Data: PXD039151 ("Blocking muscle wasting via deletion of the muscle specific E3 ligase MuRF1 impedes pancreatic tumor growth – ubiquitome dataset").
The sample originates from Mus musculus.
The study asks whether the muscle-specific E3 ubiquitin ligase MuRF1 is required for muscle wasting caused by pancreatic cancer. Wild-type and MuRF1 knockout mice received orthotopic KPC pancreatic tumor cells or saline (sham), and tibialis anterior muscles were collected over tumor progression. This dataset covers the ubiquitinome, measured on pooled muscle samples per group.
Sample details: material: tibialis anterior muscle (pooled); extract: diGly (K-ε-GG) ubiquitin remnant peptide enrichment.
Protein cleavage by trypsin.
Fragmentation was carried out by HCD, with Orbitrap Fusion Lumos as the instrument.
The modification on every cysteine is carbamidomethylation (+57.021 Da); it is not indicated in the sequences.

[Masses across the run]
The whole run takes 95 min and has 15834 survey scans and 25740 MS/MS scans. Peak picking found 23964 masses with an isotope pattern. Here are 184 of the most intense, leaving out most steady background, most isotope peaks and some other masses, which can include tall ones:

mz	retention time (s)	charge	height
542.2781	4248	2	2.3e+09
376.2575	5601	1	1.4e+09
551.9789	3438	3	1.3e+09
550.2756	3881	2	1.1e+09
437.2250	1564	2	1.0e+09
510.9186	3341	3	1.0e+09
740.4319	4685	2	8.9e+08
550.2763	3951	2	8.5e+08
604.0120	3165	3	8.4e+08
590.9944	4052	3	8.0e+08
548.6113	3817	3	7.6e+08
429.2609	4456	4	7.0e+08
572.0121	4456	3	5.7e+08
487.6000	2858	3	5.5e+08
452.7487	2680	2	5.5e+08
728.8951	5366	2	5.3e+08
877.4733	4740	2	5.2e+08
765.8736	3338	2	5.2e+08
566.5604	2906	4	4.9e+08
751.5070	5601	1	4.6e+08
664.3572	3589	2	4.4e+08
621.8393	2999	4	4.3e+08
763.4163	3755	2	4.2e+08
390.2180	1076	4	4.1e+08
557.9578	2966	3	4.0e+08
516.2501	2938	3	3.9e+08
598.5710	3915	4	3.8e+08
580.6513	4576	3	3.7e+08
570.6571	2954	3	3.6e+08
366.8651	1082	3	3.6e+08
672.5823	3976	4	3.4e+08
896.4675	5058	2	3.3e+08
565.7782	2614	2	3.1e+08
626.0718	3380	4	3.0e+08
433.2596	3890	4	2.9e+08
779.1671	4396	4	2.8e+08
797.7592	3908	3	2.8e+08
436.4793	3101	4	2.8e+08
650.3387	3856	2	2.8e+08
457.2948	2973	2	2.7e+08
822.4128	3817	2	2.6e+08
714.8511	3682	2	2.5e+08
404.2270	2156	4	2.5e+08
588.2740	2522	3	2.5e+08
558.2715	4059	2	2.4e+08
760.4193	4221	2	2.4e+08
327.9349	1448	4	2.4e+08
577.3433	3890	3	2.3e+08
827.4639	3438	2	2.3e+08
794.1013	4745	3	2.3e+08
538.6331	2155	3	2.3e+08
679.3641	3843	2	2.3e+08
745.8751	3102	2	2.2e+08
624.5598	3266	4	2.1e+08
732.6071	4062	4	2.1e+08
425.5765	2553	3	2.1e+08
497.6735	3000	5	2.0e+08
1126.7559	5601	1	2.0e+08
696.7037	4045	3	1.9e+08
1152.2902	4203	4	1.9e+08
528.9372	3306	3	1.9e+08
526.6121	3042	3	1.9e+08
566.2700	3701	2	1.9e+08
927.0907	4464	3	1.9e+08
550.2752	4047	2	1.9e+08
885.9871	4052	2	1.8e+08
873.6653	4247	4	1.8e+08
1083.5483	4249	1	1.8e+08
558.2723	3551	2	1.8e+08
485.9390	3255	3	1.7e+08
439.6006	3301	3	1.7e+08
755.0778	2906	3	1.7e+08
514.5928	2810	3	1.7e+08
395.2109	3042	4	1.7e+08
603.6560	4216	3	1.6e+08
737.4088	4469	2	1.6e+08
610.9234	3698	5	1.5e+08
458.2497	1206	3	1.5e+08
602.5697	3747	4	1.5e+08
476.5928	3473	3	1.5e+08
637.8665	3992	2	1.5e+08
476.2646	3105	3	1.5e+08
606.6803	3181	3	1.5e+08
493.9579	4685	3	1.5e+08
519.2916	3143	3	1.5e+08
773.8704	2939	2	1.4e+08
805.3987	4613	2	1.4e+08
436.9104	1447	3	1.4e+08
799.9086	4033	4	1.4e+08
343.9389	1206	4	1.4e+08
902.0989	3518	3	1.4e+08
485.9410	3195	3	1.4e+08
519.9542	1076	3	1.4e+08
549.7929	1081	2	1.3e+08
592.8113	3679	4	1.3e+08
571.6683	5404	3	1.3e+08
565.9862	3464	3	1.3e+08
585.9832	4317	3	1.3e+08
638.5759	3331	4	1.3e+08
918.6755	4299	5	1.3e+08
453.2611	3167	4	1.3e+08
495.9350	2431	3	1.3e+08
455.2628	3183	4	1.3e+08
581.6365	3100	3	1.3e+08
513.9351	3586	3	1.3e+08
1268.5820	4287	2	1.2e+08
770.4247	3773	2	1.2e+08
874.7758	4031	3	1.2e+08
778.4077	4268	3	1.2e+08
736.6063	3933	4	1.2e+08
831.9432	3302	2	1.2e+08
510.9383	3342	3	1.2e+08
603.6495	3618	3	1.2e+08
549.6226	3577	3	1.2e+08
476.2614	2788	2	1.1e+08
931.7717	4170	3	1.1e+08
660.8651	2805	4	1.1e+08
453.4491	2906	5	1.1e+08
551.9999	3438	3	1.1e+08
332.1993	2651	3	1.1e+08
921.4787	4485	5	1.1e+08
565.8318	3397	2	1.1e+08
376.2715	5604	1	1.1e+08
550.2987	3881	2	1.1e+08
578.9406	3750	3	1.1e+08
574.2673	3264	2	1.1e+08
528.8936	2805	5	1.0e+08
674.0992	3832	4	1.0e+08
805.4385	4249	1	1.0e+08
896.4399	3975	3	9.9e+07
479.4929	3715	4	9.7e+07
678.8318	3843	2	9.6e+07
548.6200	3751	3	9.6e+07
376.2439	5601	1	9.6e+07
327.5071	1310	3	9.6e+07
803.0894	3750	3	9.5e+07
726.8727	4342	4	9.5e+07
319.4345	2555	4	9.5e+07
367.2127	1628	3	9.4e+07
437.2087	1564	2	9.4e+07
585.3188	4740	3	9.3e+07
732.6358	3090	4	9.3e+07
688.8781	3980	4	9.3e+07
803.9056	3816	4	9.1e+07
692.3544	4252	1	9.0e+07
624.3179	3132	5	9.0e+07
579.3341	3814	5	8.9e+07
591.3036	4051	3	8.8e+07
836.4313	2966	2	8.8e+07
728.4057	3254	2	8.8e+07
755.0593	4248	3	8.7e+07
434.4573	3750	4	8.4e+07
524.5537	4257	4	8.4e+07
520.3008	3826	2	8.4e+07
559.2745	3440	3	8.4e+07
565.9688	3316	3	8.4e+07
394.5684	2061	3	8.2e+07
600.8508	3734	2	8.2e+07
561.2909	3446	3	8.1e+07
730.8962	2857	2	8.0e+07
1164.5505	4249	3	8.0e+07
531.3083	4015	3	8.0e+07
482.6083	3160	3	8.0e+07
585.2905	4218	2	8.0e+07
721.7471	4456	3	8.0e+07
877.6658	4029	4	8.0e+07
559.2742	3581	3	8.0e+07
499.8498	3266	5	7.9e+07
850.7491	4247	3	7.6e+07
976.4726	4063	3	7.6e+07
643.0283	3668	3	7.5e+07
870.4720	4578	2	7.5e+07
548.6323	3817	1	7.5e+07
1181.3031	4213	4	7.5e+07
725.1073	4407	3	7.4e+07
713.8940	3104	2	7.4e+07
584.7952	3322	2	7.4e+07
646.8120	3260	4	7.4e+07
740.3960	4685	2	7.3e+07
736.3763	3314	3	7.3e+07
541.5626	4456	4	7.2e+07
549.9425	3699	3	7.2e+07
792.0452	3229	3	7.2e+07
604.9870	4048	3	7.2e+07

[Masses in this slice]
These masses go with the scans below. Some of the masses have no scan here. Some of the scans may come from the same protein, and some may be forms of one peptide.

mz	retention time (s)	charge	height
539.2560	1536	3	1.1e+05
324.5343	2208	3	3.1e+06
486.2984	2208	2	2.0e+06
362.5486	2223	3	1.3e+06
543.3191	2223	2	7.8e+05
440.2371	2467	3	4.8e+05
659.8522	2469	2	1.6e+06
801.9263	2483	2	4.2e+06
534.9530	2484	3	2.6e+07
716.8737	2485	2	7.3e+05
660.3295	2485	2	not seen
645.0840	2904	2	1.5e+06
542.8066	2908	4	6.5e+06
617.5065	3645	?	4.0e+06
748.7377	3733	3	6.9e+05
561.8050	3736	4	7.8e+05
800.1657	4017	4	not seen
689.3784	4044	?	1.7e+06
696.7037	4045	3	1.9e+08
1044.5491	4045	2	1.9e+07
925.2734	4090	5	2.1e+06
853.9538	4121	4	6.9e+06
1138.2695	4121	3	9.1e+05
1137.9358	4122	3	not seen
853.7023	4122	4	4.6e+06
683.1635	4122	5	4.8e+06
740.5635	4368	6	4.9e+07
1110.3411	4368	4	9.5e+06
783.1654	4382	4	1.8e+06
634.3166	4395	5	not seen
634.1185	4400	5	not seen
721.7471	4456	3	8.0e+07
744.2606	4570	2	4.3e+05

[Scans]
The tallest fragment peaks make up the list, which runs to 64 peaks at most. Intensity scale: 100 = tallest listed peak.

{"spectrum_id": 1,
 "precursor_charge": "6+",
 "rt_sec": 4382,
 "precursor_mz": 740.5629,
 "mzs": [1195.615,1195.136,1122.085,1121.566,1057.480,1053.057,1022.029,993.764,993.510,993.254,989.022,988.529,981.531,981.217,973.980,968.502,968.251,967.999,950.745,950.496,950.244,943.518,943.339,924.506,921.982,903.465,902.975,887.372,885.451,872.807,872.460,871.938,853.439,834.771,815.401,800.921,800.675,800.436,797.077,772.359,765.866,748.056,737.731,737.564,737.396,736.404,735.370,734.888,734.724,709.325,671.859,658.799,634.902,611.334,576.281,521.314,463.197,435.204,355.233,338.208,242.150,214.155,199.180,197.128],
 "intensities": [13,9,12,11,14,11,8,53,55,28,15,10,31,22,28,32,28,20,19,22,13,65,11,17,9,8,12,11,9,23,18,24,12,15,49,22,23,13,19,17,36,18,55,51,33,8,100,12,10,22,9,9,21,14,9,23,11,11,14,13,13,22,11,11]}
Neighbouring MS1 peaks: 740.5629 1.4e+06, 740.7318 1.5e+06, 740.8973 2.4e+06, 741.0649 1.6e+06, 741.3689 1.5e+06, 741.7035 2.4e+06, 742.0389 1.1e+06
Rank 1: QLLLTADDRVNPCIGGVILFHETLYEKADDGRPFPQVIK (0.70); QLLLTADDRVNPCIGGVILFHETLYQKADDGRPFPQVIK isolated at M+1 (0.20)
More than one peptide fits the precursor and some of the fragments.
Protein: Fructose-bisphosphate aldolase A (Aldoa, P05064) (or a close relative), if the peptide is right
Fragment annotation under the best match: a2 214.155, b2 242.150, b3-17 338.208, b3 355.233, y9^2+ 521.314, b11-18^2+ 611.334, y12^2+ 671.859, precursor-18^6+ 737.564, precursor-17^6+ 737.731, y14^2+ 800.436, b8-17 853.439, y22^3+ 872.807, b17-18^2+ 902.975, b17-17^2+ 903.465, b18^2+ 968.502, y26^3+ 981.531, y17^2+ 989.022, y19^2+ 1122.085, y20^2+ 1195.615

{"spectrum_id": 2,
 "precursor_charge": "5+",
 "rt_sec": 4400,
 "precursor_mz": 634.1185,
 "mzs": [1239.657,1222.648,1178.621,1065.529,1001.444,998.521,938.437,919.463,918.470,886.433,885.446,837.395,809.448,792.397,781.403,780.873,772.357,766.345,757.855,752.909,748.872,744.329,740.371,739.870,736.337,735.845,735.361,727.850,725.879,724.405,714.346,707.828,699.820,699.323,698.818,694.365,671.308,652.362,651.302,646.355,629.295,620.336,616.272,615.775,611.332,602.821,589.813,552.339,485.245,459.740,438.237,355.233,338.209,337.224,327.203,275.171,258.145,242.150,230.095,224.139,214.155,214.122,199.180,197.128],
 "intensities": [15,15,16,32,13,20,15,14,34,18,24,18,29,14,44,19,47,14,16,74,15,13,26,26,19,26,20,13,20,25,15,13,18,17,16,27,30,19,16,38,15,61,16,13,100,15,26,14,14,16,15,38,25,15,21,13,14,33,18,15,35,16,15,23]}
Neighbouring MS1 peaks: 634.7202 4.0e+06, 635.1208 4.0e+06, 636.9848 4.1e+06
Rank 1: unassigned

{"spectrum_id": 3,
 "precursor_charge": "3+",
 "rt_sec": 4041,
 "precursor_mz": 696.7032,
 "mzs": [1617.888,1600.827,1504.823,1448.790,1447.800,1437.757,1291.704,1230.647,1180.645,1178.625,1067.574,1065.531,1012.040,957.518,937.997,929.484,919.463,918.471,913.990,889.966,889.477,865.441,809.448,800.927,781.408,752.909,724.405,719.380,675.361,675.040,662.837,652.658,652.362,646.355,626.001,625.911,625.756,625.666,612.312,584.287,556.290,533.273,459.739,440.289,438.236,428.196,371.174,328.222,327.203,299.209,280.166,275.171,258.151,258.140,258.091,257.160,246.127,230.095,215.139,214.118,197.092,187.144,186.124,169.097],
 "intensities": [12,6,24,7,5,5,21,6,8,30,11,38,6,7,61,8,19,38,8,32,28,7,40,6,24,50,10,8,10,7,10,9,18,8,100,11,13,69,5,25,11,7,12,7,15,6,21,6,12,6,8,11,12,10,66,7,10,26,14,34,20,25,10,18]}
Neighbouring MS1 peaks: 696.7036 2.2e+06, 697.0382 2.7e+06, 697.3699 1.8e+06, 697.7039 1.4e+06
Rank 1: VNPCIGGVILFHETLYQK (0.99)
Protein: Fructose-bisphosphate aldolase A (Aldoa, P05064)
Fragment annotation: a2 186.124, internal TL-28 187.144, b2-17 197.092, b2 214.118, internal TL 215.139, internal PC-28 230.095, y2-18 257.160, internal PC 258.091, y2-17 258.140, y2 275.171, internal IGGV 327.203, internal PCI 371.174, internal PCIG 428.196, y3 438.236, y7^2+ 459.739, y8^2+ 533.273, a5 556.290, b5 584.287, y16^3+ 625.666, y16^3+ isotope 626.001, y10^2+ 646.355, y5 652.362, y12^2+ 724.405, y13^2+ 752.909, y6 781.408, y14-17^2+ 800.927, y14^2+ 809.448, y15^2+ 889.477, y7 918.471, y16-17^2+ 929.484, y16^2+ 937.997, y8 1065.531, y9 1178.625, y10 1291.704, y12 1447.800, y13 1504.823, y14 1617.888

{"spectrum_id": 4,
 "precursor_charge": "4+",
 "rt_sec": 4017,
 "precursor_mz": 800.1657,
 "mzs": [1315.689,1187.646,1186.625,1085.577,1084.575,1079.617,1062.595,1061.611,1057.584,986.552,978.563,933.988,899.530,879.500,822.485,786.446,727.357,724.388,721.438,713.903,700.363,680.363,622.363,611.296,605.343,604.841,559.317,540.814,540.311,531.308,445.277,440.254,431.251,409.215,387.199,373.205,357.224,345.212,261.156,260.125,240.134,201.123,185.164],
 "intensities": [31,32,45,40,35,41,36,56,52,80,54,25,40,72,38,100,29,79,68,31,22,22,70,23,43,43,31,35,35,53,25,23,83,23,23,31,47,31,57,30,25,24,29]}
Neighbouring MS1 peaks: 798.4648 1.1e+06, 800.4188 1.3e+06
Rank 1: RTVPPAVPGVTFLSGGQ(deam)SEEEASINLNAINK isolated at M+1 (0.65); RTVPPAVPGVTFLSGGQSEEEASINLNAINK isolated at M+2 (0.25)
The extra dalton could be deamidation or an isotope peak.
Protein: a variant or close relative of Fructose-bisphosphate aldolase A (Aldoa, P05064)
Fragment annotation under the best match: y2 261.156, b3 357.224, y4 445.277, y5 559.317, b6-17 605.343, b6 622.363, b7 721.438, y7 786.446, y8 899.530, y9 986.552, y10 1057.584, y11 1186.625, y12 1315.689

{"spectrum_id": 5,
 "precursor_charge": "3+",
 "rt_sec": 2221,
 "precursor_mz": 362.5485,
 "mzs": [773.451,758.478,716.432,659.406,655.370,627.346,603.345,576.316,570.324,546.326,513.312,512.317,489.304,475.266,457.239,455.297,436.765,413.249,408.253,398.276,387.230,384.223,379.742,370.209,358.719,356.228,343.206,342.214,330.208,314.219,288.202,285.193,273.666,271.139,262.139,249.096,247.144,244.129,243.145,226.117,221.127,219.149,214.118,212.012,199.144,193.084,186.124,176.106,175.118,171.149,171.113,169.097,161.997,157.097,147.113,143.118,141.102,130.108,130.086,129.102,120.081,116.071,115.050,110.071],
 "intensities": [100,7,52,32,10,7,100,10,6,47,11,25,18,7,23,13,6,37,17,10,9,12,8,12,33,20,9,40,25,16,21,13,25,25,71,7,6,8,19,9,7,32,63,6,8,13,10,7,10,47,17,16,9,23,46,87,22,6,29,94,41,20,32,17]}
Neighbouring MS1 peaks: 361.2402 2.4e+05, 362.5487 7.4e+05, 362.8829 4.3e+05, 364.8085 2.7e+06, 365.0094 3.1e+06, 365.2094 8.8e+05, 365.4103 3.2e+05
Rank 1: GGVVGIK(gg)VDK (0.99)
Protein: Fructose-bisphosphate aldolase A (Aldoa, P05064)
Fragment annotation: b2 115.050, y1-18 129.102, y1-17 130.086, y1 147.113, a3 186.124, b3 214.118, y2-18 244.129, y2 262.139, a5 342.214, y5^2+ 358.719, b5 370.209, y6^2+ 387.230, internal GIK(gg) 413.249, y7^2+ 436.765, internal IK(gg)V 455.297, internal K(gg)VD 457.239, internal VGIK(gg) 512.317, internal IK(gg)VD 570.324, y4 603.345, y5 716.432, y6 773.451

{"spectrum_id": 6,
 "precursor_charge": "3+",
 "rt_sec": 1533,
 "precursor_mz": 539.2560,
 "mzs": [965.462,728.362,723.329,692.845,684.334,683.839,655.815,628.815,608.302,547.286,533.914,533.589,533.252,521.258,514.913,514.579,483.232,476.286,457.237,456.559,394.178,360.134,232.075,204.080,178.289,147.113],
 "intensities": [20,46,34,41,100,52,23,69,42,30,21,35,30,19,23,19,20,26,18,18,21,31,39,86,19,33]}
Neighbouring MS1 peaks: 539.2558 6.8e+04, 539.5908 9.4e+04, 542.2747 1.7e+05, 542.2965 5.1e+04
Rank 1: CAQYKK(gg)DGADFAK (0.85); CAQYK(gg)KDGADFAK (0.15)
These differ only in where the modification sits.
Protein: Fructose-bisphosphate aldolase A (Aldoa, P05064) (or a close relative)
Fragment annotation under the best match: y1 147.113, a2 204.080, b2 232.075, b3 360.134, y8^2+ 483.232, y9^2+ 547.286, y6 608.302, y10^2+ 628.815, y11-18^2+ 683.839, y11-17^2+ 684.334, y11^2+ 692.845, y7 723.329, y12^2+ 728.362, y8 965.462

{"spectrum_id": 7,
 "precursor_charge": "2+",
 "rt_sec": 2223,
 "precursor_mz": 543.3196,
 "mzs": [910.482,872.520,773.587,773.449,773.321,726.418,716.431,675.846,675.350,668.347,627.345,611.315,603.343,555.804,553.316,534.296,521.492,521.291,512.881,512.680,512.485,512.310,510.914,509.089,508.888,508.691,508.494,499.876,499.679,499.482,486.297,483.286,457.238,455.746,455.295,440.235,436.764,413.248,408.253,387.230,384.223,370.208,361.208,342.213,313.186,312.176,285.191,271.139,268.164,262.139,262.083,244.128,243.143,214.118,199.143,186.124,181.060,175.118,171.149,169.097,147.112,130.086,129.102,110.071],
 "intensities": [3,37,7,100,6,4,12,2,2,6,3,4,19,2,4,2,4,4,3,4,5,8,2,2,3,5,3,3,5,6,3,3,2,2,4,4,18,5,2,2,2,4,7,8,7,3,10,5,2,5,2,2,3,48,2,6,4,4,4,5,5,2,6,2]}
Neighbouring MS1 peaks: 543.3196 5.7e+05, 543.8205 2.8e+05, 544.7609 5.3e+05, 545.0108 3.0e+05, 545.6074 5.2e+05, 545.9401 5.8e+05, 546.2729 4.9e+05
Same neutral mass as scan 5, at another charge and at about the same time. Shared peaks include that scan's b5, y1, y2, y4, y5, y6, y6^2+ and y7^2+.
Rank 1: GGVVGIK(gg)VDK (0.99)
Protein: Fructose-bisphosphate aldolase A (Aldoa, P05064)
Fragment annotation: y1-18 129.102, y1-17 130.086, y1 147.112, internal VV-28 171.149, a3 186.124, internal VV 199.143, b3 214.118, y2-18 244.128, y2 262.139, a4 285.191, b4 313.186, a5 342.213, y3 361.208, b5 370.208, y6^2+ 387.230, internal GIK(gg) 413.248, y7^2+ 436.764, a6 455.295, internal K(gg)VD 457.238, b6 483.286, y8^2+ 486.297, y4 603.343, y5 716.431, y6 773.449, y7 872.520

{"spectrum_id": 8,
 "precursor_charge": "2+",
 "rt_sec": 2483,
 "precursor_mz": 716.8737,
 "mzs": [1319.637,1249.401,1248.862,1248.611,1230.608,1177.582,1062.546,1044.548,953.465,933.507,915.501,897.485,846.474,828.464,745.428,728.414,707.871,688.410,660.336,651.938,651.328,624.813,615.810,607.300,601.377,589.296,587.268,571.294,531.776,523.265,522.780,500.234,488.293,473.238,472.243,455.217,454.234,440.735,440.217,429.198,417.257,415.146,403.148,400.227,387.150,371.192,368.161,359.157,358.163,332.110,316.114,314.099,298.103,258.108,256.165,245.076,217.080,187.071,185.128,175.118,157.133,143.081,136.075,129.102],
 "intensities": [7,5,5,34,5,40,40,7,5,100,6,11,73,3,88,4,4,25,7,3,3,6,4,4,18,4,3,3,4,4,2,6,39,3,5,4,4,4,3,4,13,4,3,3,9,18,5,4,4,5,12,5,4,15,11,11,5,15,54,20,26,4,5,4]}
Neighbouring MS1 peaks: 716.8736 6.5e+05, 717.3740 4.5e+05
Rank 1: LAADESTGSIAK(gg)R (0.99)
Protein: Fructose-bisphosphate aldolase A (Aldoa, P05064)
Fragment annotation: internal AA 143.081, a2 157.133, y1 175.118, b2 185.128, internal AD 187.071, internal ES 217.080, internal DE 245.076, b3 256.165, internal AAD 258.108, internal ADE-18 298.103, internal DES-18 314.099, internal ADE 316.114, internal DES 332.110, b4 371.192, internal AADE 387.150, y2-17 400.227, internal ADES 403.148, y2 417.257, a5 472.243, y3 488.293, b5 500.234, y9-18^2+ 522.780, y9-17^2+ 523.265, y9^2+ 531.776, b6 587.268, y10^2+ 589.296, y4 601.377, y11-18^2+ 615.810, y11^2+ 624.813, y12-18^2+ 651.328, y12^2+ 660.336, y5 688.410, precursor-18^2+ 707.871, y6-17 728.414, y6 745.428, y7-18 828.464, y7 846.474, y8-18 915.501, y8 933.507, y9-18 1044.548, y9 1062.546, y10 1177.582, y11-18 1230.608, y11 1248.611, y12 1319.637

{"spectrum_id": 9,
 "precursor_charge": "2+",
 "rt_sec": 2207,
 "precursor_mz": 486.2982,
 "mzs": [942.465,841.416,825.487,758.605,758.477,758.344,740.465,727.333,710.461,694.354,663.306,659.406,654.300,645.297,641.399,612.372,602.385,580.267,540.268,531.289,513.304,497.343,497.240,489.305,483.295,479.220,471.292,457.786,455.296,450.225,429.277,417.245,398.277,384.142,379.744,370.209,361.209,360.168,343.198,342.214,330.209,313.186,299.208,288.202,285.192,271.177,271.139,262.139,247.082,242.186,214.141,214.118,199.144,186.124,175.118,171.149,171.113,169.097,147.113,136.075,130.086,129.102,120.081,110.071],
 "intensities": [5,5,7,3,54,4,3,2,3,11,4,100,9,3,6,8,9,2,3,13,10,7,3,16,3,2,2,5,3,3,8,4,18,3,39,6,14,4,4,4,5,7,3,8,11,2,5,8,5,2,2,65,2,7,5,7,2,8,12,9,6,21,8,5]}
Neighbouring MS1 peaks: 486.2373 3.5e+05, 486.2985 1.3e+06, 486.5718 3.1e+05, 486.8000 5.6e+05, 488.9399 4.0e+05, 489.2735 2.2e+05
Relative to scan 5, the neutral mass is about 114.04 Da lighter. Shared peaks include that scan's b3, b5, y1 and y2. Moved by the same mass, divided by the ion's charge: that scan's y4 to 489.305, y5 to 602.385, y6 to 659.406, y6^2+ to 330.209, y7^2+ to 379.744.
Rank 1: GGVVGIKVDK (0.99)
Protein: Fructose-bisphosphate aldolase A (Aldoa, P05064)
Fragment annotation: y1-18 129.102, y1-17 130.086, y1 147.113, internal GI 171.113, internal VV-28 171.149, a3 186.124, internal VV 199.144, b3 214.118, internal IK 242.186, y2 262.139, a4 285.192, internal GIK 299.208, b4 313.186, y6^2+ 330.209, a5 342.214, y3-18 343.198, y3 361.209, b5 370.209, y7^2+ 379.744, internal VGIK 398.277, y8^2+ 429.277, a6 455.296, y9^2+ 457.786, y4-18 471.292, b6 483.295, y4 489.305, y5 602.385, y6-18 641.399, y6 659.406, b8 710.461, y7-18 740.465, y7 758.477, b9 825.487

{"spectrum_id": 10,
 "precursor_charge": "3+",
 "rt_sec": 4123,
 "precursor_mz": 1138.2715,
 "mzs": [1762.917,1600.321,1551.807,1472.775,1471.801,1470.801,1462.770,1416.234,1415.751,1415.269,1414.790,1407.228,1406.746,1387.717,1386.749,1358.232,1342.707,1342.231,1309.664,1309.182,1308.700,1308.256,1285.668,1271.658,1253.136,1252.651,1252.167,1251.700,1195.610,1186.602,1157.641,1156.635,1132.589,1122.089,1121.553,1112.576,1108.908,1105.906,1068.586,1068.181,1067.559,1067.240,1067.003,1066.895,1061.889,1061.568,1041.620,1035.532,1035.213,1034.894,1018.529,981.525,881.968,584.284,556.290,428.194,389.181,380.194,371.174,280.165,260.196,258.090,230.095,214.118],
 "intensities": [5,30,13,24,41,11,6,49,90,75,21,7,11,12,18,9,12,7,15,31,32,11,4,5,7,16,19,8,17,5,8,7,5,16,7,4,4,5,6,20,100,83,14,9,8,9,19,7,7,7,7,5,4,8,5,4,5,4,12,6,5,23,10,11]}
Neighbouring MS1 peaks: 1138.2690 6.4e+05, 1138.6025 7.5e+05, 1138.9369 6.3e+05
Rank 1: VNPCIGGVILFHETLYEKADDGRPFPQVIK (0.90)
Protein: Fructose-bisphosphate aldolase A (Aldoa, P05064) (or a close relative)
Fragment annotation: b2 214.118, y2 260.196, internal PCI 371.174, internal PCIG 428.194, a5 556.290, b5 584.284, y15^2+ 881.968, y9 1041.620, y19^2+ 1122.089, precursor-17^3+ 1132.589, y10 1156.635, y10 isotope 1157.641, b21^2+ 1186.602, y20^2+ 1195.610, y21^2+ 1252.167, y11 1271.658, y22^2+ 1308.700, y12 1342.707, y23^2+ 1358.232, y24^2+ 1386.749, y25-17^2+ 1406.746, y25^2+ 1415.269, y26-18^2+ 1462.770, y13 1470.801, y26^2+ 1471.801, y27^2+ 1551.807, y28^2+ 1600.321, y15 1762.917

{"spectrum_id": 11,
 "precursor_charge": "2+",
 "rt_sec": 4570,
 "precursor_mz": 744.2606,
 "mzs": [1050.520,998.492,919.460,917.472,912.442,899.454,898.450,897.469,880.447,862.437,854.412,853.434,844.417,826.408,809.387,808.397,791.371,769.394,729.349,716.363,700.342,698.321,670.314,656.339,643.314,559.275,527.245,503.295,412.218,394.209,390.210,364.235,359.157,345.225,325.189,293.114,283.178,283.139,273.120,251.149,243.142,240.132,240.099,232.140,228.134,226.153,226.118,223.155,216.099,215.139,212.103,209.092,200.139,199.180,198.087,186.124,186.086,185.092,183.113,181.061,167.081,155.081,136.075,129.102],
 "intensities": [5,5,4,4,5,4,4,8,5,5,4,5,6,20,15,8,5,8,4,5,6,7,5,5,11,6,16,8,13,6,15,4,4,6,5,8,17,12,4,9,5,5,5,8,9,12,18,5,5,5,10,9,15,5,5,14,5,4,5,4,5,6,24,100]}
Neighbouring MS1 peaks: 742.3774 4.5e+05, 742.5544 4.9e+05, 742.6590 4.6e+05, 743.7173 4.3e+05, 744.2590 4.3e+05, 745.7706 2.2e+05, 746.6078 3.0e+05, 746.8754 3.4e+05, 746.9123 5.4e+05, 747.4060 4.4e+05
Rank 1: no reliable match

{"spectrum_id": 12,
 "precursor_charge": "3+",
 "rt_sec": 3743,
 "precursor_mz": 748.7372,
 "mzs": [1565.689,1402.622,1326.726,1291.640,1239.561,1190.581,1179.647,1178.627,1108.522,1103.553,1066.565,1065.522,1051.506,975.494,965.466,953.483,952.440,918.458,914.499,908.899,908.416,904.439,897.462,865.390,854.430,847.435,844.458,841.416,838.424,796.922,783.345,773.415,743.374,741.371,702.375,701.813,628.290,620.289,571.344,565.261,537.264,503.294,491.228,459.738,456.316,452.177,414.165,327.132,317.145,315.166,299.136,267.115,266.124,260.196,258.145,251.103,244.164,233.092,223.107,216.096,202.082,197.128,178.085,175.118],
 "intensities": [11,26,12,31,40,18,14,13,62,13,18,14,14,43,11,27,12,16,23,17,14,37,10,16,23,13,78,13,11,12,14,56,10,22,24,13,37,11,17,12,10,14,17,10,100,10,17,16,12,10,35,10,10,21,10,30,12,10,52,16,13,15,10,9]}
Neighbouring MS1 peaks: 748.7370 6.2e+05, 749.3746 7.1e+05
Compared with scan 3, this peptide measures about 156.10 Da heavier. Recurring here: scan 3's y7, y7^2+, y8 and y9.
Rank 1: RVNPCIGGVILFHETLYQK (0.70); something else (0.30)
Protein: Fructose-bisphosphate aldolase A (Aldoa, P05064), if the peptide is right
Fragment annotation: y2-17 258.145, y7^2+ 459.738, b14^2+ 796.922, b15-18^2+ 838.424, b15^2+ 847.435, b8 854.430, y7 918.458, b9 953.483, y8 1065.522, b10 1066.565, y9 1178.627, b11 1179.647, b12 1326.726

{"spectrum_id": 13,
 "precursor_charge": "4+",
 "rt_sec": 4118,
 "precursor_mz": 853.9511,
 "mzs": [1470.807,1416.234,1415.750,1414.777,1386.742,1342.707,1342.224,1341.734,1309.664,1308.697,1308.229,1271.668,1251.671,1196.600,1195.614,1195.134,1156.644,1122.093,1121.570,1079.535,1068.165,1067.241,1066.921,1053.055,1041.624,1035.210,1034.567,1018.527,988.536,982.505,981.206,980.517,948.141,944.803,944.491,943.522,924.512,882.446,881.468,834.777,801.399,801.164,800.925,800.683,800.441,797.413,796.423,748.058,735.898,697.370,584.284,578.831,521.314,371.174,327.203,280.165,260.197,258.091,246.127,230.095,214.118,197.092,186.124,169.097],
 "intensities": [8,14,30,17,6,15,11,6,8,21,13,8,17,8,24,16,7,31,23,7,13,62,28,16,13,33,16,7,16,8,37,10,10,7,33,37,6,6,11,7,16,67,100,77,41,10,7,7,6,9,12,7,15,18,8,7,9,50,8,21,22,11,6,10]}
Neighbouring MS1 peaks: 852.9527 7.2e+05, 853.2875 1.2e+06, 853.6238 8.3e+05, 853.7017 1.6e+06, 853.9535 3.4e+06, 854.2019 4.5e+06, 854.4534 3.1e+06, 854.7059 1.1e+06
Rank 1: VNPCIGGVILFHETLYQKADDGRPFPQVIK isolated at M+1 (0.70); VNPCIGGVILFHETLYEKADDGRPFPQVIK (0.15)
More than one peptide fits the precursor and some of the fragments.
Protein: Fructose-bisphosphate aldolase A (Aldoa, P05064), if the peptide is right
Fragment annotation under the best match: a2 186.124, b2-17 197.092, b2 214.118, y2 260.197, internal IGGV 327.203, internal PCI 371.174, y9^2+ 521.314, y10^2+ 578.831, b5 584.284, y13^2+ 735.898, y19^3+ 748.058, b8 797.413, y21^3+ 834.777, y15^2+ 881.468, y24^3+ 924.512, y25^3+ 943.522, y26^3+ 981.206, y17^2+ 988.536, b27^3+ 1018.527, y27^3+ 1034.567, y9 1041.624, y18^2+ 1053.055, y19^2+ 1121.570, y10 1156.644, y20^2+ 1195.134, y21^2+ 1251.671, y11 1271.668, y22^2+ 1308.229, y12 1342.707, y25^2+ 1414.777, y13 1470.807

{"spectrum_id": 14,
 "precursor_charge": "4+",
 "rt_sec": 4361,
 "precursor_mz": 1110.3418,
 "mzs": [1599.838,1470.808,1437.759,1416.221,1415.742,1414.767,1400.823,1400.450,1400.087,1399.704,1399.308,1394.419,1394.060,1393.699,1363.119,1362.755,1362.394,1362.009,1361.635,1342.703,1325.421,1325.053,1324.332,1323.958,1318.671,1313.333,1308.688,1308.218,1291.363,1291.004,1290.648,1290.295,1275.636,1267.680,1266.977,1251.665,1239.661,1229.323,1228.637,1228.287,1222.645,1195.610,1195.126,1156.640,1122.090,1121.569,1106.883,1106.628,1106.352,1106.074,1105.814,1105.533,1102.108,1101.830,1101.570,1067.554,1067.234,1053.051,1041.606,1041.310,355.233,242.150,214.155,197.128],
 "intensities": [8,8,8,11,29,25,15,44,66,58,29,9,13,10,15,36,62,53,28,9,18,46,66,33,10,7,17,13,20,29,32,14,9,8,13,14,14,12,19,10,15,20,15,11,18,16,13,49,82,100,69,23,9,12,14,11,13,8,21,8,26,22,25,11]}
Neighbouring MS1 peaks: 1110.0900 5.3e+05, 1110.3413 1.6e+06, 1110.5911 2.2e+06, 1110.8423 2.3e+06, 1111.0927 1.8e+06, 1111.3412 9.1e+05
Rank 1: QLLLTADDRVNPCIGGVILFHETLYQKADDGRPFPQVIK isolated at M+1 (0.80); QLLLTADDRVNPCIGGVILFHETLYEKADDGRPFPQVIK (0.10)
More than one peptide fits the precursor and some of the fragments.
Protein: Fructose-bisphosphate aldolase A (Aldoa, P05064), if the peptide is right
Fragment annotation under the best match: a2 214.155, b2 242.150, b3 355.233, y9 1041.606, y18^2+ 1053.051, precursor-17^4+ 1105.814, y19^2+ 1121.569, y10 1156.640, y20^2+ 1195.126, b11-17 1222.645, y32^3+ 1228.287, b11 1239.661, y21^2+ 1251.665, y22^2+ 1308.218, y12 1342.703, y25^2+ 1414.767, y13 1470.808, y28^2+ 1599.838

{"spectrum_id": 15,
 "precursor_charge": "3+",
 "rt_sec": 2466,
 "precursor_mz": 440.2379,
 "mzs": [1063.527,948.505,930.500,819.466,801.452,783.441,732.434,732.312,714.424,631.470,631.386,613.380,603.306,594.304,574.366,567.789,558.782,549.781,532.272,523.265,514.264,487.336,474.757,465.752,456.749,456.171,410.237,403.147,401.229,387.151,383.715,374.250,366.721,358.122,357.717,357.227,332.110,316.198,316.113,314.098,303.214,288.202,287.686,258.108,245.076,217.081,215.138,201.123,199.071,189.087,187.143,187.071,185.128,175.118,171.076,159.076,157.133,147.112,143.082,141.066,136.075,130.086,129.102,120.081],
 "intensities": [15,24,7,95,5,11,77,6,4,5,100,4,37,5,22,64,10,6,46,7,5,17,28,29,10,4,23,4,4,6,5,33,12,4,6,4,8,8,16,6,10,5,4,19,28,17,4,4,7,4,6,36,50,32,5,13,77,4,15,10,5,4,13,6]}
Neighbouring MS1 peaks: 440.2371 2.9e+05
Relative to scan 8, the neutral mass is about 114.04 Da lighter. Shared peaks include scan 8's b2 and y1. Shifted by that mass: scan 8's y2 to 303.214, y3 to 374.250, y4 to 487.336, y5 to 574.366, y6 to 631.386.
Rank 1: LAADESTGSIAKR (0.99)
Protein: Fructose-bisphosphate aldolase A (Aldoa, P05064)
Fragment annotation: internal TG-18 141.066, internal AA 143.082, a2 157.133, internal TG 159.076, internal ST-18 171.076, y1 175.118, b2 185.128, internal AD 187.071, internal ST 189.087, internal ES-18 199.071, internal SI 201.123, internal ES 217.081, internal DE 245.076, internal AAD 258.108, y5^2+ 287.686, y2 303.214, internal DES-18 314.098, internal ADE 316.113, y6^2+ 316.198, internal DES 332.110, y3-17 357.227, y7-18^2+ 357.717, y7^2+ 366.721, y3 374.250, internal AADE 387.151, y8-18^2+ 401.229, internal ADES 403.147, y8^2+ 410.237, y9-18^2+ 465.752, y9^2+ 474.757, y4 487.336, y10-18^2+ 523.265, y10^2+ 532.272, y11-18^2+ 558.782, y11^2+ 567.789, y5 574.366, y12-18^2+ 594.304, y12^2+ 603.306, y6-18 613.380, y6 631.386, y7-18 714.424, y7 732.434, y8-18 801.452, y8 819.466, y9-18 930.500, y9 948.505, y10 1063.527

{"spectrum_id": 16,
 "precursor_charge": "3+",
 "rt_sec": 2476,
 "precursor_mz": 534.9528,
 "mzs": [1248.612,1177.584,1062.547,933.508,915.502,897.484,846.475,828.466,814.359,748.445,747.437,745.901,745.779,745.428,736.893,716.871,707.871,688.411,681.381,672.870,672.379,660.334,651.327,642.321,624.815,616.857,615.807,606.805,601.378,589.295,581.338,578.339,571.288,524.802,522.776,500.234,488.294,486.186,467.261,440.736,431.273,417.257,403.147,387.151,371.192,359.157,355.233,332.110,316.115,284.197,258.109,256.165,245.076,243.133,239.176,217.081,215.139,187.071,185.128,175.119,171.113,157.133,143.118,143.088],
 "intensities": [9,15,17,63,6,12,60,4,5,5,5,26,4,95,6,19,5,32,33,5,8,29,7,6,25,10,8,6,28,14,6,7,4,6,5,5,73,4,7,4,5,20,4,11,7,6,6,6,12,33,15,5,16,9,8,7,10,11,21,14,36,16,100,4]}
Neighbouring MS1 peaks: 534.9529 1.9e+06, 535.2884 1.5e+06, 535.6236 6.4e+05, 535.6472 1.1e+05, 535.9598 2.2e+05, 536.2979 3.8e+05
Against scan 8, this peptide measures about 170.10 Da heavier. The two peak together, so the shorter may have broken off the longer in the ion source. Shared peaks include scan 8's y7, y8, y9, y10, y10^2+, y11, y11^2+ and y12^2+. Moved by the same mass: that scan's b2 to 355.233 (b4 here).
Rank 1: GILAADESTGSIAK(gg)R (0.99)
Protein: Fructose-bisphosphate aldolase A (Aldoa, P05064)
Fragment annotation: a2 143.118, internal LA-28 157.133, b2 171.113, y1 175.119, internal LA 185.128, internal AD 187.071, internal ES 217.081, internal DE 245.076, internal LAA 256.165, internal AAD 258.109, b3 284.197, internal ADE 316.115, internal DES 332.110, b4 355.233, internal LAAD 371.192, internal AADE 387.151, internal ADES 403.147, y2 417.257, y8^2+ 467.261, y3 488.294, y9-18^2+ 522.776, y10^2+ 589.295, y4 601.378, y11-18^2+ 615.807, y11^2+ 624.815, y12-18^2+ 651.327, y12^2+ 660.334, y5 688.411, y13-18^2+ 707.871, y13^2+ 716.871, y6 745.428, y7-18 828.466, y7 846.475, y8-18 915.502, y8 933.508, y9 1062.547, y10 1177.584, y11 1248.612

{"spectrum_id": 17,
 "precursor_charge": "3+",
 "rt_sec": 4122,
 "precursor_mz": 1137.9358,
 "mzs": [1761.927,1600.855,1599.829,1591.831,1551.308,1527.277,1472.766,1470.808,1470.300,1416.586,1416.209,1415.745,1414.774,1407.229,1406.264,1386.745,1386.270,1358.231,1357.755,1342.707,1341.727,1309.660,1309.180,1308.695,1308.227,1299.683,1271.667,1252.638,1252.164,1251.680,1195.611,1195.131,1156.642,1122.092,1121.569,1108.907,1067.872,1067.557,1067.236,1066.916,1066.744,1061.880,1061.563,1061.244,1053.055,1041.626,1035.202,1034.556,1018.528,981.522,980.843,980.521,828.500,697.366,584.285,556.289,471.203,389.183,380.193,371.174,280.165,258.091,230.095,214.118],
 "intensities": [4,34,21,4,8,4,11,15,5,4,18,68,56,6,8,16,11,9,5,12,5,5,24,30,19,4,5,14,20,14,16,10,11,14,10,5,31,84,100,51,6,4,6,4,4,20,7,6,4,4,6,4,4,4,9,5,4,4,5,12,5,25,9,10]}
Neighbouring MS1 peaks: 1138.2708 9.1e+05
Relative to scan 3, the neutral mass is about 1323.70 Da heavier. Shared peaks include scan 3's b2 and b5. Shifted by that mass, divided by the ion's charge: scan 3's y3 to 1761.927 (y15 here), y7^2+ to 1121.569 (y19^2+ here), y8^2+ to 1195.131 (y20^2+ here), y10^2+ to 1308.227 (y22^2+ here), y12^2+ to 1386.270 (y24^2+ here).
Rank 1: VNPCIGGVILFHETLYQKADDGRPFPQVIK (0.99)
Protein: Fructose-bisphosphate aldolase A (Aldoa, P05064)
Fragment annotation: b2 214.118, internal PCI 371.174, b4 471.203, a5 556.289, b5 584.285, y7 828.500, y9 1041.626, y18^2+ 1053.055, y19^2+ 1121.569, y10 1156.642, y20^2+ 1195.131, y21^2+ 1251.680, y11 1271.667, y22-17^2+ 1299.683, y22^2+ 1308.227, y12 1342.707, y23^2+ 1357.755, y24^2+ 1386.270, y25-17^2+ 1406.264, y25^2+ 1414.774, y13 1470.808, b27^2+ 1527.277, y27^2+ 1551.308, y28^2+ 1599.829, y15 1761.927

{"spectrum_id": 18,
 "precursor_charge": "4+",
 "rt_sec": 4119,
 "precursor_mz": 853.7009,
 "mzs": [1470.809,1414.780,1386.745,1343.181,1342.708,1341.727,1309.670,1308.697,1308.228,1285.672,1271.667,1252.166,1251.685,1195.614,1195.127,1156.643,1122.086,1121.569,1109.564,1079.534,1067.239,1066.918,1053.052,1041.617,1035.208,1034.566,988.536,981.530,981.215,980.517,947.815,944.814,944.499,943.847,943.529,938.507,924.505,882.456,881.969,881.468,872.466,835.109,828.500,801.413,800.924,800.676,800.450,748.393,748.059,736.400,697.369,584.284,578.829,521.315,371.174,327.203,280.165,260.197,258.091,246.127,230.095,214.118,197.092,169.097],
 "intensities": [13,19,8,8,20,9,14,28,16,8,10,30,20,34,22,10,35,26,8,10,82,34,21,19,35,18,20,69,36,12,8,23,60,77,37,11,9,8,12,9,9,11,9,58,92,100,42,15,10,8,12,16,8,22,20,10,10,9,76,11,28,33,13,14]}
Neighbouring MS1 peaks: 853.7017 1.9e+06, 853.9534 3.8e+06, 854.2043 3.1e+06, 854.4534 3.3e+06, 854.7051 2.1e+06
The same neutral mass as scan 17, in a different charge state and at about the same time. Recurring here: that scan's y12, y13, y18^2+, y19^2+, y20^2+, y21^2+, y22^2+ and y25^2+.
Rank 1: VNPCIGGVILFHETLYQKADDGRPFPQVIK (0.99)
Protein: Fructose-bisphosphate aldolase A (Aldoa, P05064)
Fragment annotation: b2-17 197.092, b2 214.118, y2 260.197, internal IGGV 327.203, internal PCI 371.174, y9^2+ 521.315, y10^2+ 578.829, b5 584.284, y19^3+ 748.059, y19^3+ isotope 748.393, y7 828.500, y22^3+ 872.466, y15^2+ 881.468, y15^2+ isotope 881.969, y24^3+ 924.505, y26^3+ 981.215, y17^2+ 988.536, y27^3+ 1034.566, y9 1041.617, y18^2+ 1053.052, y28^3+ 1066.918, y19^2+ 1121.569, y10 1156.643, y20^2+ 1195.127, y21^2+ 1251.685, y11 1271.667, y22^2+ 1308.228, y12 1342.708, y25^2+ 1414.780, y13 1470.809

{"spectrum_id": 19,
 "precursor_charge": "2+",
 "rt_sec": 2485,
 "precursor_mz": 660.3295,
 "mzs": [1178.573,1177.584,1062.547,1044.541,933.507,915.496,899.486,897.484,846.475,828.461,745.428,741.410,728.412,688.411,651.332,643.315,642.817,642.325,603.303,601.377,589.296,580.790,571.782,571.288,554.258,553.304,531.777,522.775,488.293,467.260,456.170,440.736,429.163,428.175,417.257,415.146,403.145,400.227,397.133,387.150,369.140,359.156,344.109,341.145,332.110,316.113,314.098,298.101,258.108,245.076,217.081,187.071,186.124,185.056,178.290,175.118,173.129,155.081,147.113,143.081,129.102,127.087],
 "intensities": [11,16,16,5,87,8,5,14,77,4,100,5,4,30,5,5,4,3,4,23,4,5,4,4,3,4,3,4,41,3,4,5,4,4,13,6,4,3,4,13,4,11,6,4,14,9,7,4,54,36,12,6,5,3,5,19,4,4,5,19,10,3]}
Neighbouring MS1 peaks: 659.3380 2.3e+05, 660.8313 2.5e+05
Relative to scan 8, this peptide measures about 113.09 Da lighter. The peaks in common include that scan's y5, y6, y7, y8, y9, y9^2+, y10 and y10^2+. Moved by the same mass: scan 8's b3 to 143.081 (b2 here), b4 to 258.108 (b3 here), b5 to 387.150 (b4 here).
Rank 1: AADESTGSIAK(gg)R (0.99)
Protein: Fructose-bisphosphate aldolase A (Aldoa, P05064)
Fragment annotation: b2 143.081, y1 175.118, internal AD 187.071, internal ES 217.081, internal DE 245.076, b3 258.108, internal ADE-18 298.101, internal DES-18 314.098, internal ADE 316.113, internal DES 332.110, a4 359.156, b4-18 369.140, b4 387.150, y2-17 400.227, internal ADES 403.145, y2 417.257, b5-18 456.170, y8^2+ 467.260, y3 488.293, y9-18^2+ 522.775, y9^2+ 531.777, y10^2+ 589.296, y4 601.377, precursor-18^2+ 651.332, y5 688.411, y6-17 728.412, y6 745.428, y7-18 828.461, y7 846.475, y8-18 915.496, y8 933.507, y9-18 1044.541, y9 1062.547, y10 1177.584

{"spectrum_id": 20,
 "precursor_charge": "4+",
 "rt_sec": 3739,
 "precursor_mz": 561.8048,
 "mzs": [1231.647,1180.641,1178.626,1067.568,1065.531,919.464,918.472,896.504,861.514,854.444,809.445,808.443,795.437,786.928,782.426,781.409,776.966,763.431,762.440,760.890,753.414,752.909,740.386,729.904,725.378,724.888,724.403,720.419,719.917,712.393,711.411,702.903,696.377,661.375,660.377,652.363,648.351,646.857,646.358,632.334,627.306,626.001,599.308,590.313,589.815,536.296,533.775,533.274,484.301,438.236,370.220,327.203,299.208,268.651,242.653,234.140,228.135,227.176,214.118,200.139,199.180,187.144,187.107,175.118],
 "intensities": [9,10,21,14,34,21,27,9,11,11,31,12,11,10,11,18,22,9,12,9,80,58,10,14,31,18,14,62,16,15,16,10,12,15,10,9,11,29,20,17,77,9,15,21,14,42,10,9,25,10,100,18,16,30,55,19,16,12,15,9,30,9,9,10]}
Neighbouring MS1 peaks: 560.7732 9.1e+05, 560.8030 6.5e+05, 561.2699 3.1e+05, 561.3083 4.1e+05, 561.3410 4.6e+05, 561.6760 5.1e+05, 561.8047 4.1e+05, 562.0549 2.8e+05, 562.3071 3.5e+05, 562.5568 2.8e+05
Compared with scan 3, this peptide measures about 156.10 Da heavier. Shared peaks include scan 3's y7, y8, y8^2+, y9, y10^2+, y12^2+, y13^2+ and y14^2+. Shifted by that mass: that scan's b2 to 370.220 (b3 here), b5 to 740.386 (b6 here).
Rank 1: RVNPCIGGVILFHETLYQK (0.99)
Protein: Fructose-bisphosphate aldolase A (Aldoa, P05064)
Fragment annotation: internal GGV 214.118, internal IGG 228.135, b4^2+ 234.140, internal IGGV 327.203, b3 370.220, y3 438.236, y8^2+ 533.274, y8^2+ isotope 533.775, y9^2+ 589.815, a5 599.308, b5 627.306, y10^2+ 646.358, y10^2+ isotope 646.857, y5 652.363, a6 712.393, y12^2+ 724.403, b6 740.386, y13^2+ 752.909, y13^2+ isotope 753.414, y6 781.409, y14^2+ 809.445, b8 854.444, y7 918.472, y8 1065.531, y9 1178.626

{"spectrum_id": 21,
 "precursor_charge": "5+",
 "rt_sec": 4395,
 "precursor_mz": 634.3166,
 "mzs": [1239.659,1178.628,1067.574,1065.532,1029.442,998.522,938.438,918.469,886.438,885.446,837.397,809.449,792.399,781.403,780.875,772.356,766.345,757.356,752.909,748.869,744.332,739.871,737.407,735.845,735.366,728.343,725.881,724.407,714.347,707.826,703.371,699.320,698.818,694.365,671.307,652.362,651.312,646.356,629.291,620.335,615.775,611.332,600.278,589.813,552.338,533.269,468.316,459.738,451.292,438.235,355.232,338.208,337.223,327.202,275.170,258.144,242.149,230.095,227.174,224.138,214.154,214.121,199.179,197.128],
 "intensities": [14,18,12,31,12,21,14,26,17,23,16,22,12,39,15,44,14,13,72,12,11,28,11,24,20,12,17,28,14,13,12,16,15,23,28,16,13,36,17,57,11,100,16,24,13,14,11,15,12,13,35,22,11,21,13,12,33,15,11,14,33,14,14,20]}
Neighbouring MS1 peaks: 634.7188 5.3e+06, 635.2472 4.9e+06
Rank 1: QLLLTADDRVNPCIGGVILFHETLYEK, carrying an iron(III) ion in place of three protons (+52.911 Da) at an undetermined site (0.40); something else (0.60)
Protein: Fructose-bisphosphate aldolase A (Aldoa, P05064) (or a close relative), if the peptide is right
Fragment annotation: a2 214.154, b2-18 224.138, b2 242.149, y2-18 258.144, internal IGGV 327.202, b3-18 337.223, b3-17 338.208, b3 355.232, b4-17 451.292, b4 468.316, b5-17 552.338, b11-18^2+ 611.332, b11^2+ 620.335, b13-18^2+ 739.871, b13^2+ 748.869, y24^3+ 938.438, b11 1239.659

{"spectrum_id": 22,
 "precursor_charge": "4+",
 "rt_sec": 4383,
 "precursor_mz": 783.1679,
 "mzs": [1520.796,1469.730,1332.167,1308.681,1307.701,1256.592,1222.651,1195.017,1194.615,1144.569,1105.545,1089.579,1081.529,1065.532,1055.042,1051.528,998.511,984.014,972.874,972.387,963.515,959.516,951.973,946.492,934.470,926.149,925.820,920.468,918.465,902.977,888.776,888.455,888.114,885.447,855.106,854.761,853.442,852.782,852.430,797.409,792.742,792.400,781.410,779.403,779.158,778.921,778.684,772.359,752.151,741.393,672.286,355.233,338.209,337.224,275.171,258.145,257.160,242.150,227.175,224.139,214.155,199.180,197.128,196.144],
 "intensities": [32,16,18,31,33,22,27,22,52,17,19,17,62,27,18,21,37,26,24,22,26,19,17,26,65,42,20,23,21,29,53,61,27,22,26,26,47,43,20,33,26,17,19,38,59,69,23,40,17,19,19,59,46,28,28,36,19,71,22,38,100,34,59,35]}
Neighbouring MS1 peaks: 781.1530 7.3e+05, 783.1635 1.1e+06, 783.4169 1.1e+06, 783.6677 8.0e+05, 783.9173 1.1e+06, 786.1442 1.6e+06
Rank 1: QLLLTADDRVNPCIGGVILFH(ox)ETLYQK (0.35); something else (0.65)
Protein: Fructose-bisphosphate aldolase A (Aldoa, P05064), if the peptide is right
Fragment annotation: internal LL-28 199.180, a2 214.155, b2-18 224.139, internal LL 227.175, b2 242.150, y2-18 257.160, y2-17 258.145, y2 275.171, b3-18 337.224, b3-17 338.209, b3 355.233, y6 781.410, y20^3+ 792.400, y23^3+ 888.114, y15-18^2+ 888.455, b17-18^2+ 902.977, y24^3+ 925.820, y24^3+ isotope 926.149, y7 934.470, b18-18^2+ 959.516, y25^3+ 963.515, y8 1081.529, b20-18^2+ 1089.579, y9 1194.615, b11-17 1222.651, y10 1307.701, y13 1520.796

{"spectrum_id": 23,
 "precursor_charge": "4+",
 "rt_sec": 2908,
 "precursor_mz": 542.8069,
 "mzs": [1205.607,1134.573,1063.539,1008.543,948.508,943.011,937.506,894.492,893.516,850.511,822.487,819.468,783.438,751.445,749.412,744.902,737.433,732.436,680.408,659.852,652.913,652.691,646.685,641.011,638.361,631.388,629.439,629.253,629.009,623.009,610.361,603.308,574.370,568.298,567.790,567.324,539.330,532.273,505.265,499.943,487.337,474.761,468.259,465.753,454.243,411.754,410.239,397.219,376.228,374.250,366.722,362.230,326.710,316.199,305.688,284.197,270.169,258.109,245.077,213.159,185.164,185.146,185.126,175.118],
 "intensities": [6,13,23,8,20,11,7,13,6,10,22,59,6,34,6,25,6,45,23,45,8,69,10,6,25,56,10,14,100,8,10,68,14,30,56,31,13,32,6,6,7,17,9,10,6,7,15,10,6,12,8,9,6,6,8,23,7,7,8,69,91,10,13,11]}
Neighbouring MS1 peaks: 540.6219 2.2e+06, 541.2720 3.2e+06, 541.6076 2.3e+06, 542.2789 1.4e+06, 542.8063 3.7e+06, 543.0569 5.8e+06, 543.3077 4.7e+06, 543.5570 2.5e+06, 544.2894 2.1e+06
Compared with scan 15, the neutral mass is about 849.51 Da heavier. Recurring here: scan 15's y8, y8^2+, y9, y9^2+, y10, y10^2+, y11^2+ and y12^2+.
Rank 1: IVAPGK(gg)GILAADESTGSIAKR (0.99)
Protein: Fructose-bisphosphate aldolase A (Aldoa, P05064)
Fragment annotation: y1 175.118, a2 185.164, b2 213.159, internal DE 245.077, internal AAD 258.109, b3 284.197, y6^2+ 316.199, y7^2+ 366.722, y3 374.250, internal PGK(gg) 397.219, y8^2+ 410.239, internal PGK(gg)G 454.243, y9-18^2+ 465.753, internal APGK(gg) 468.259, y9^2+ 474.761, y4 487.337, y10^2+ 532.273, internal PGK(gg)GI 567.324, y11^2+ 567.790, y5 574.370, y12^2+ 603.308, y18^3+ 629.009, y6 631.388, y19^3+ 652.691, y13^2+ 659.852, b6 680.408, y7 732.436, b7 737.433, y15^2+ 744.902, y8 819.468, b8 850.511, y17^2+ 894.492, y18^2+ 943.011, y9 948.508, y10 1063.539, y11 1134.573, y12 1205.607

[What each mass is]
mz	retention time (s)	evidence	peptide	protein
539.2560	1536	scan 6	CAQYKK(gg)DGADFAK (site uncertain)	Aldoa (or a close relative)
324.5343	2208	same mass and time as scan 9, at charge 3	GGVVGIKVDK	Aldoa
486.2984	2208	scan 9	GGVVGIKVDK	Aldoa
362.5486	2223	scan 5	GGVVGIK(gg)VDK	Aldoa
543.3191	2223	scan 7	GGVVGIK(gg)VDK	Aldoa
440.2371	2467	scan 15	LAADESTGSIAKR	Aldoa
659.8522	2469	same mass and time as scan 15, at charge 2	LAADESTGSIAKR	Aldoa
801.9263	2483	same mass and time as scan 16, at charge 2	GILAADESTGSIAK(gg)R	Aldoa
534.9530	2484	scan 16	GILAADESTGSIAK(gg)R	Aldoa
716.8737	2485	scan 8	LAADESTGSIAK(gg)R	Aldoa
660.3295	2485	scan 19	AADESTGSIAK(gg)R	Aldoa
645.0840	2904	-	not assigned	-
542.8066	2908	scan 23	IVAPGK(gg)GILAADESTGSIAKR	Aldoa
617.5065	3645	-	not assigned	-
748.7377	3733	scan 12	RVNPCIGGVILFHETLYQK (uncertain)	Aldoa, if the peptide is right
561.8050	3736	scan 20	RVNPCIGGVILFHETLYQK	Aldoa
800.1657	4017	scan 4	RTVPPAVPGVTFLSGGQ(deam)SEEEASINLNAINK isolated at M+1 (uncertain)	a variant or close relative of Aldoa
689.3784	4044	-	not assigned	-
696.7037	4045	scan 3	VNPCIGGVILFHETLYQK	Aldoa
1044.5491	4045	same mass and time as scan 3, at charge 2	VNPCIGGVILFHETLYQK	Aldoa
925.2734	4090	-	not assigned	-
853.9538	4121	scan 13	VNPCIGGVILFHETLYQKADDGRPFPQVIK isolated at M+1 (uncertain)	Aldoa, if the peptide is right
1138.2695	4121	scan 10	VNPCIGGVILFHETLYEKADDGRPFPQVIK	Aldoa (or a close relative)
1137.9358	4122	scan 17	VNPCIGGVILFHETLYQKADDGRPFPQVIK	Aldoa
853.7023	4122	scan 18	VNPCIGGVILFHETLYQKADDGRPFPQVIK	Aldoa
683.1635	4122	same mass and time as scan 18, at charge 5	VNPCIGGVILFHETLYQKADDGRPFPQVIK	Aldoa
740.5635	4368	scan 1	QLLLTADDRVNPCIGGVILFHETLYEKADDGRPFPQVIK (uncertain)	Aldoa (or a close relative), if the peptide is right
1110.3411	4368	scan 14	QLLLTADDRVNPCIGGVILFHETLYQKADDGRPFPQVIK isolated at M+1 (uncertain)	Aldoa, if the peptide is right
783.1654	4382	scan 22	QLLLTADDRVNPCIGGVILFH(ox)ETLYQK (only a guess)	Aldoa, if the peptide is right
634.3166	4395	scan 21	QLLLTADDRVNPCIGGVILFHETLYEK with an iron(III) ion in place of three protons (+52.911 Da) (unlocalised) (only a guess)	Aldoa (or a close relative), if the peptide is right
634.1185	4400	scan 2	not assigned	-
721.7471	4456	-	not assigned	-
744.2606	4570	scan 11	not assigned	-

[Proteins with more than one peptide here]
- Scans 3, 4, 5, 6, 7, 8, 9, 10, 15, 16, 17, 18, 19, 20 and 23: 11 peptides of Fructose-bisphosphate aldolase A (Aldoa, P05064) or of its close relatives. Scans 1, 12, 13, 14, 21 and 22 may belong here too.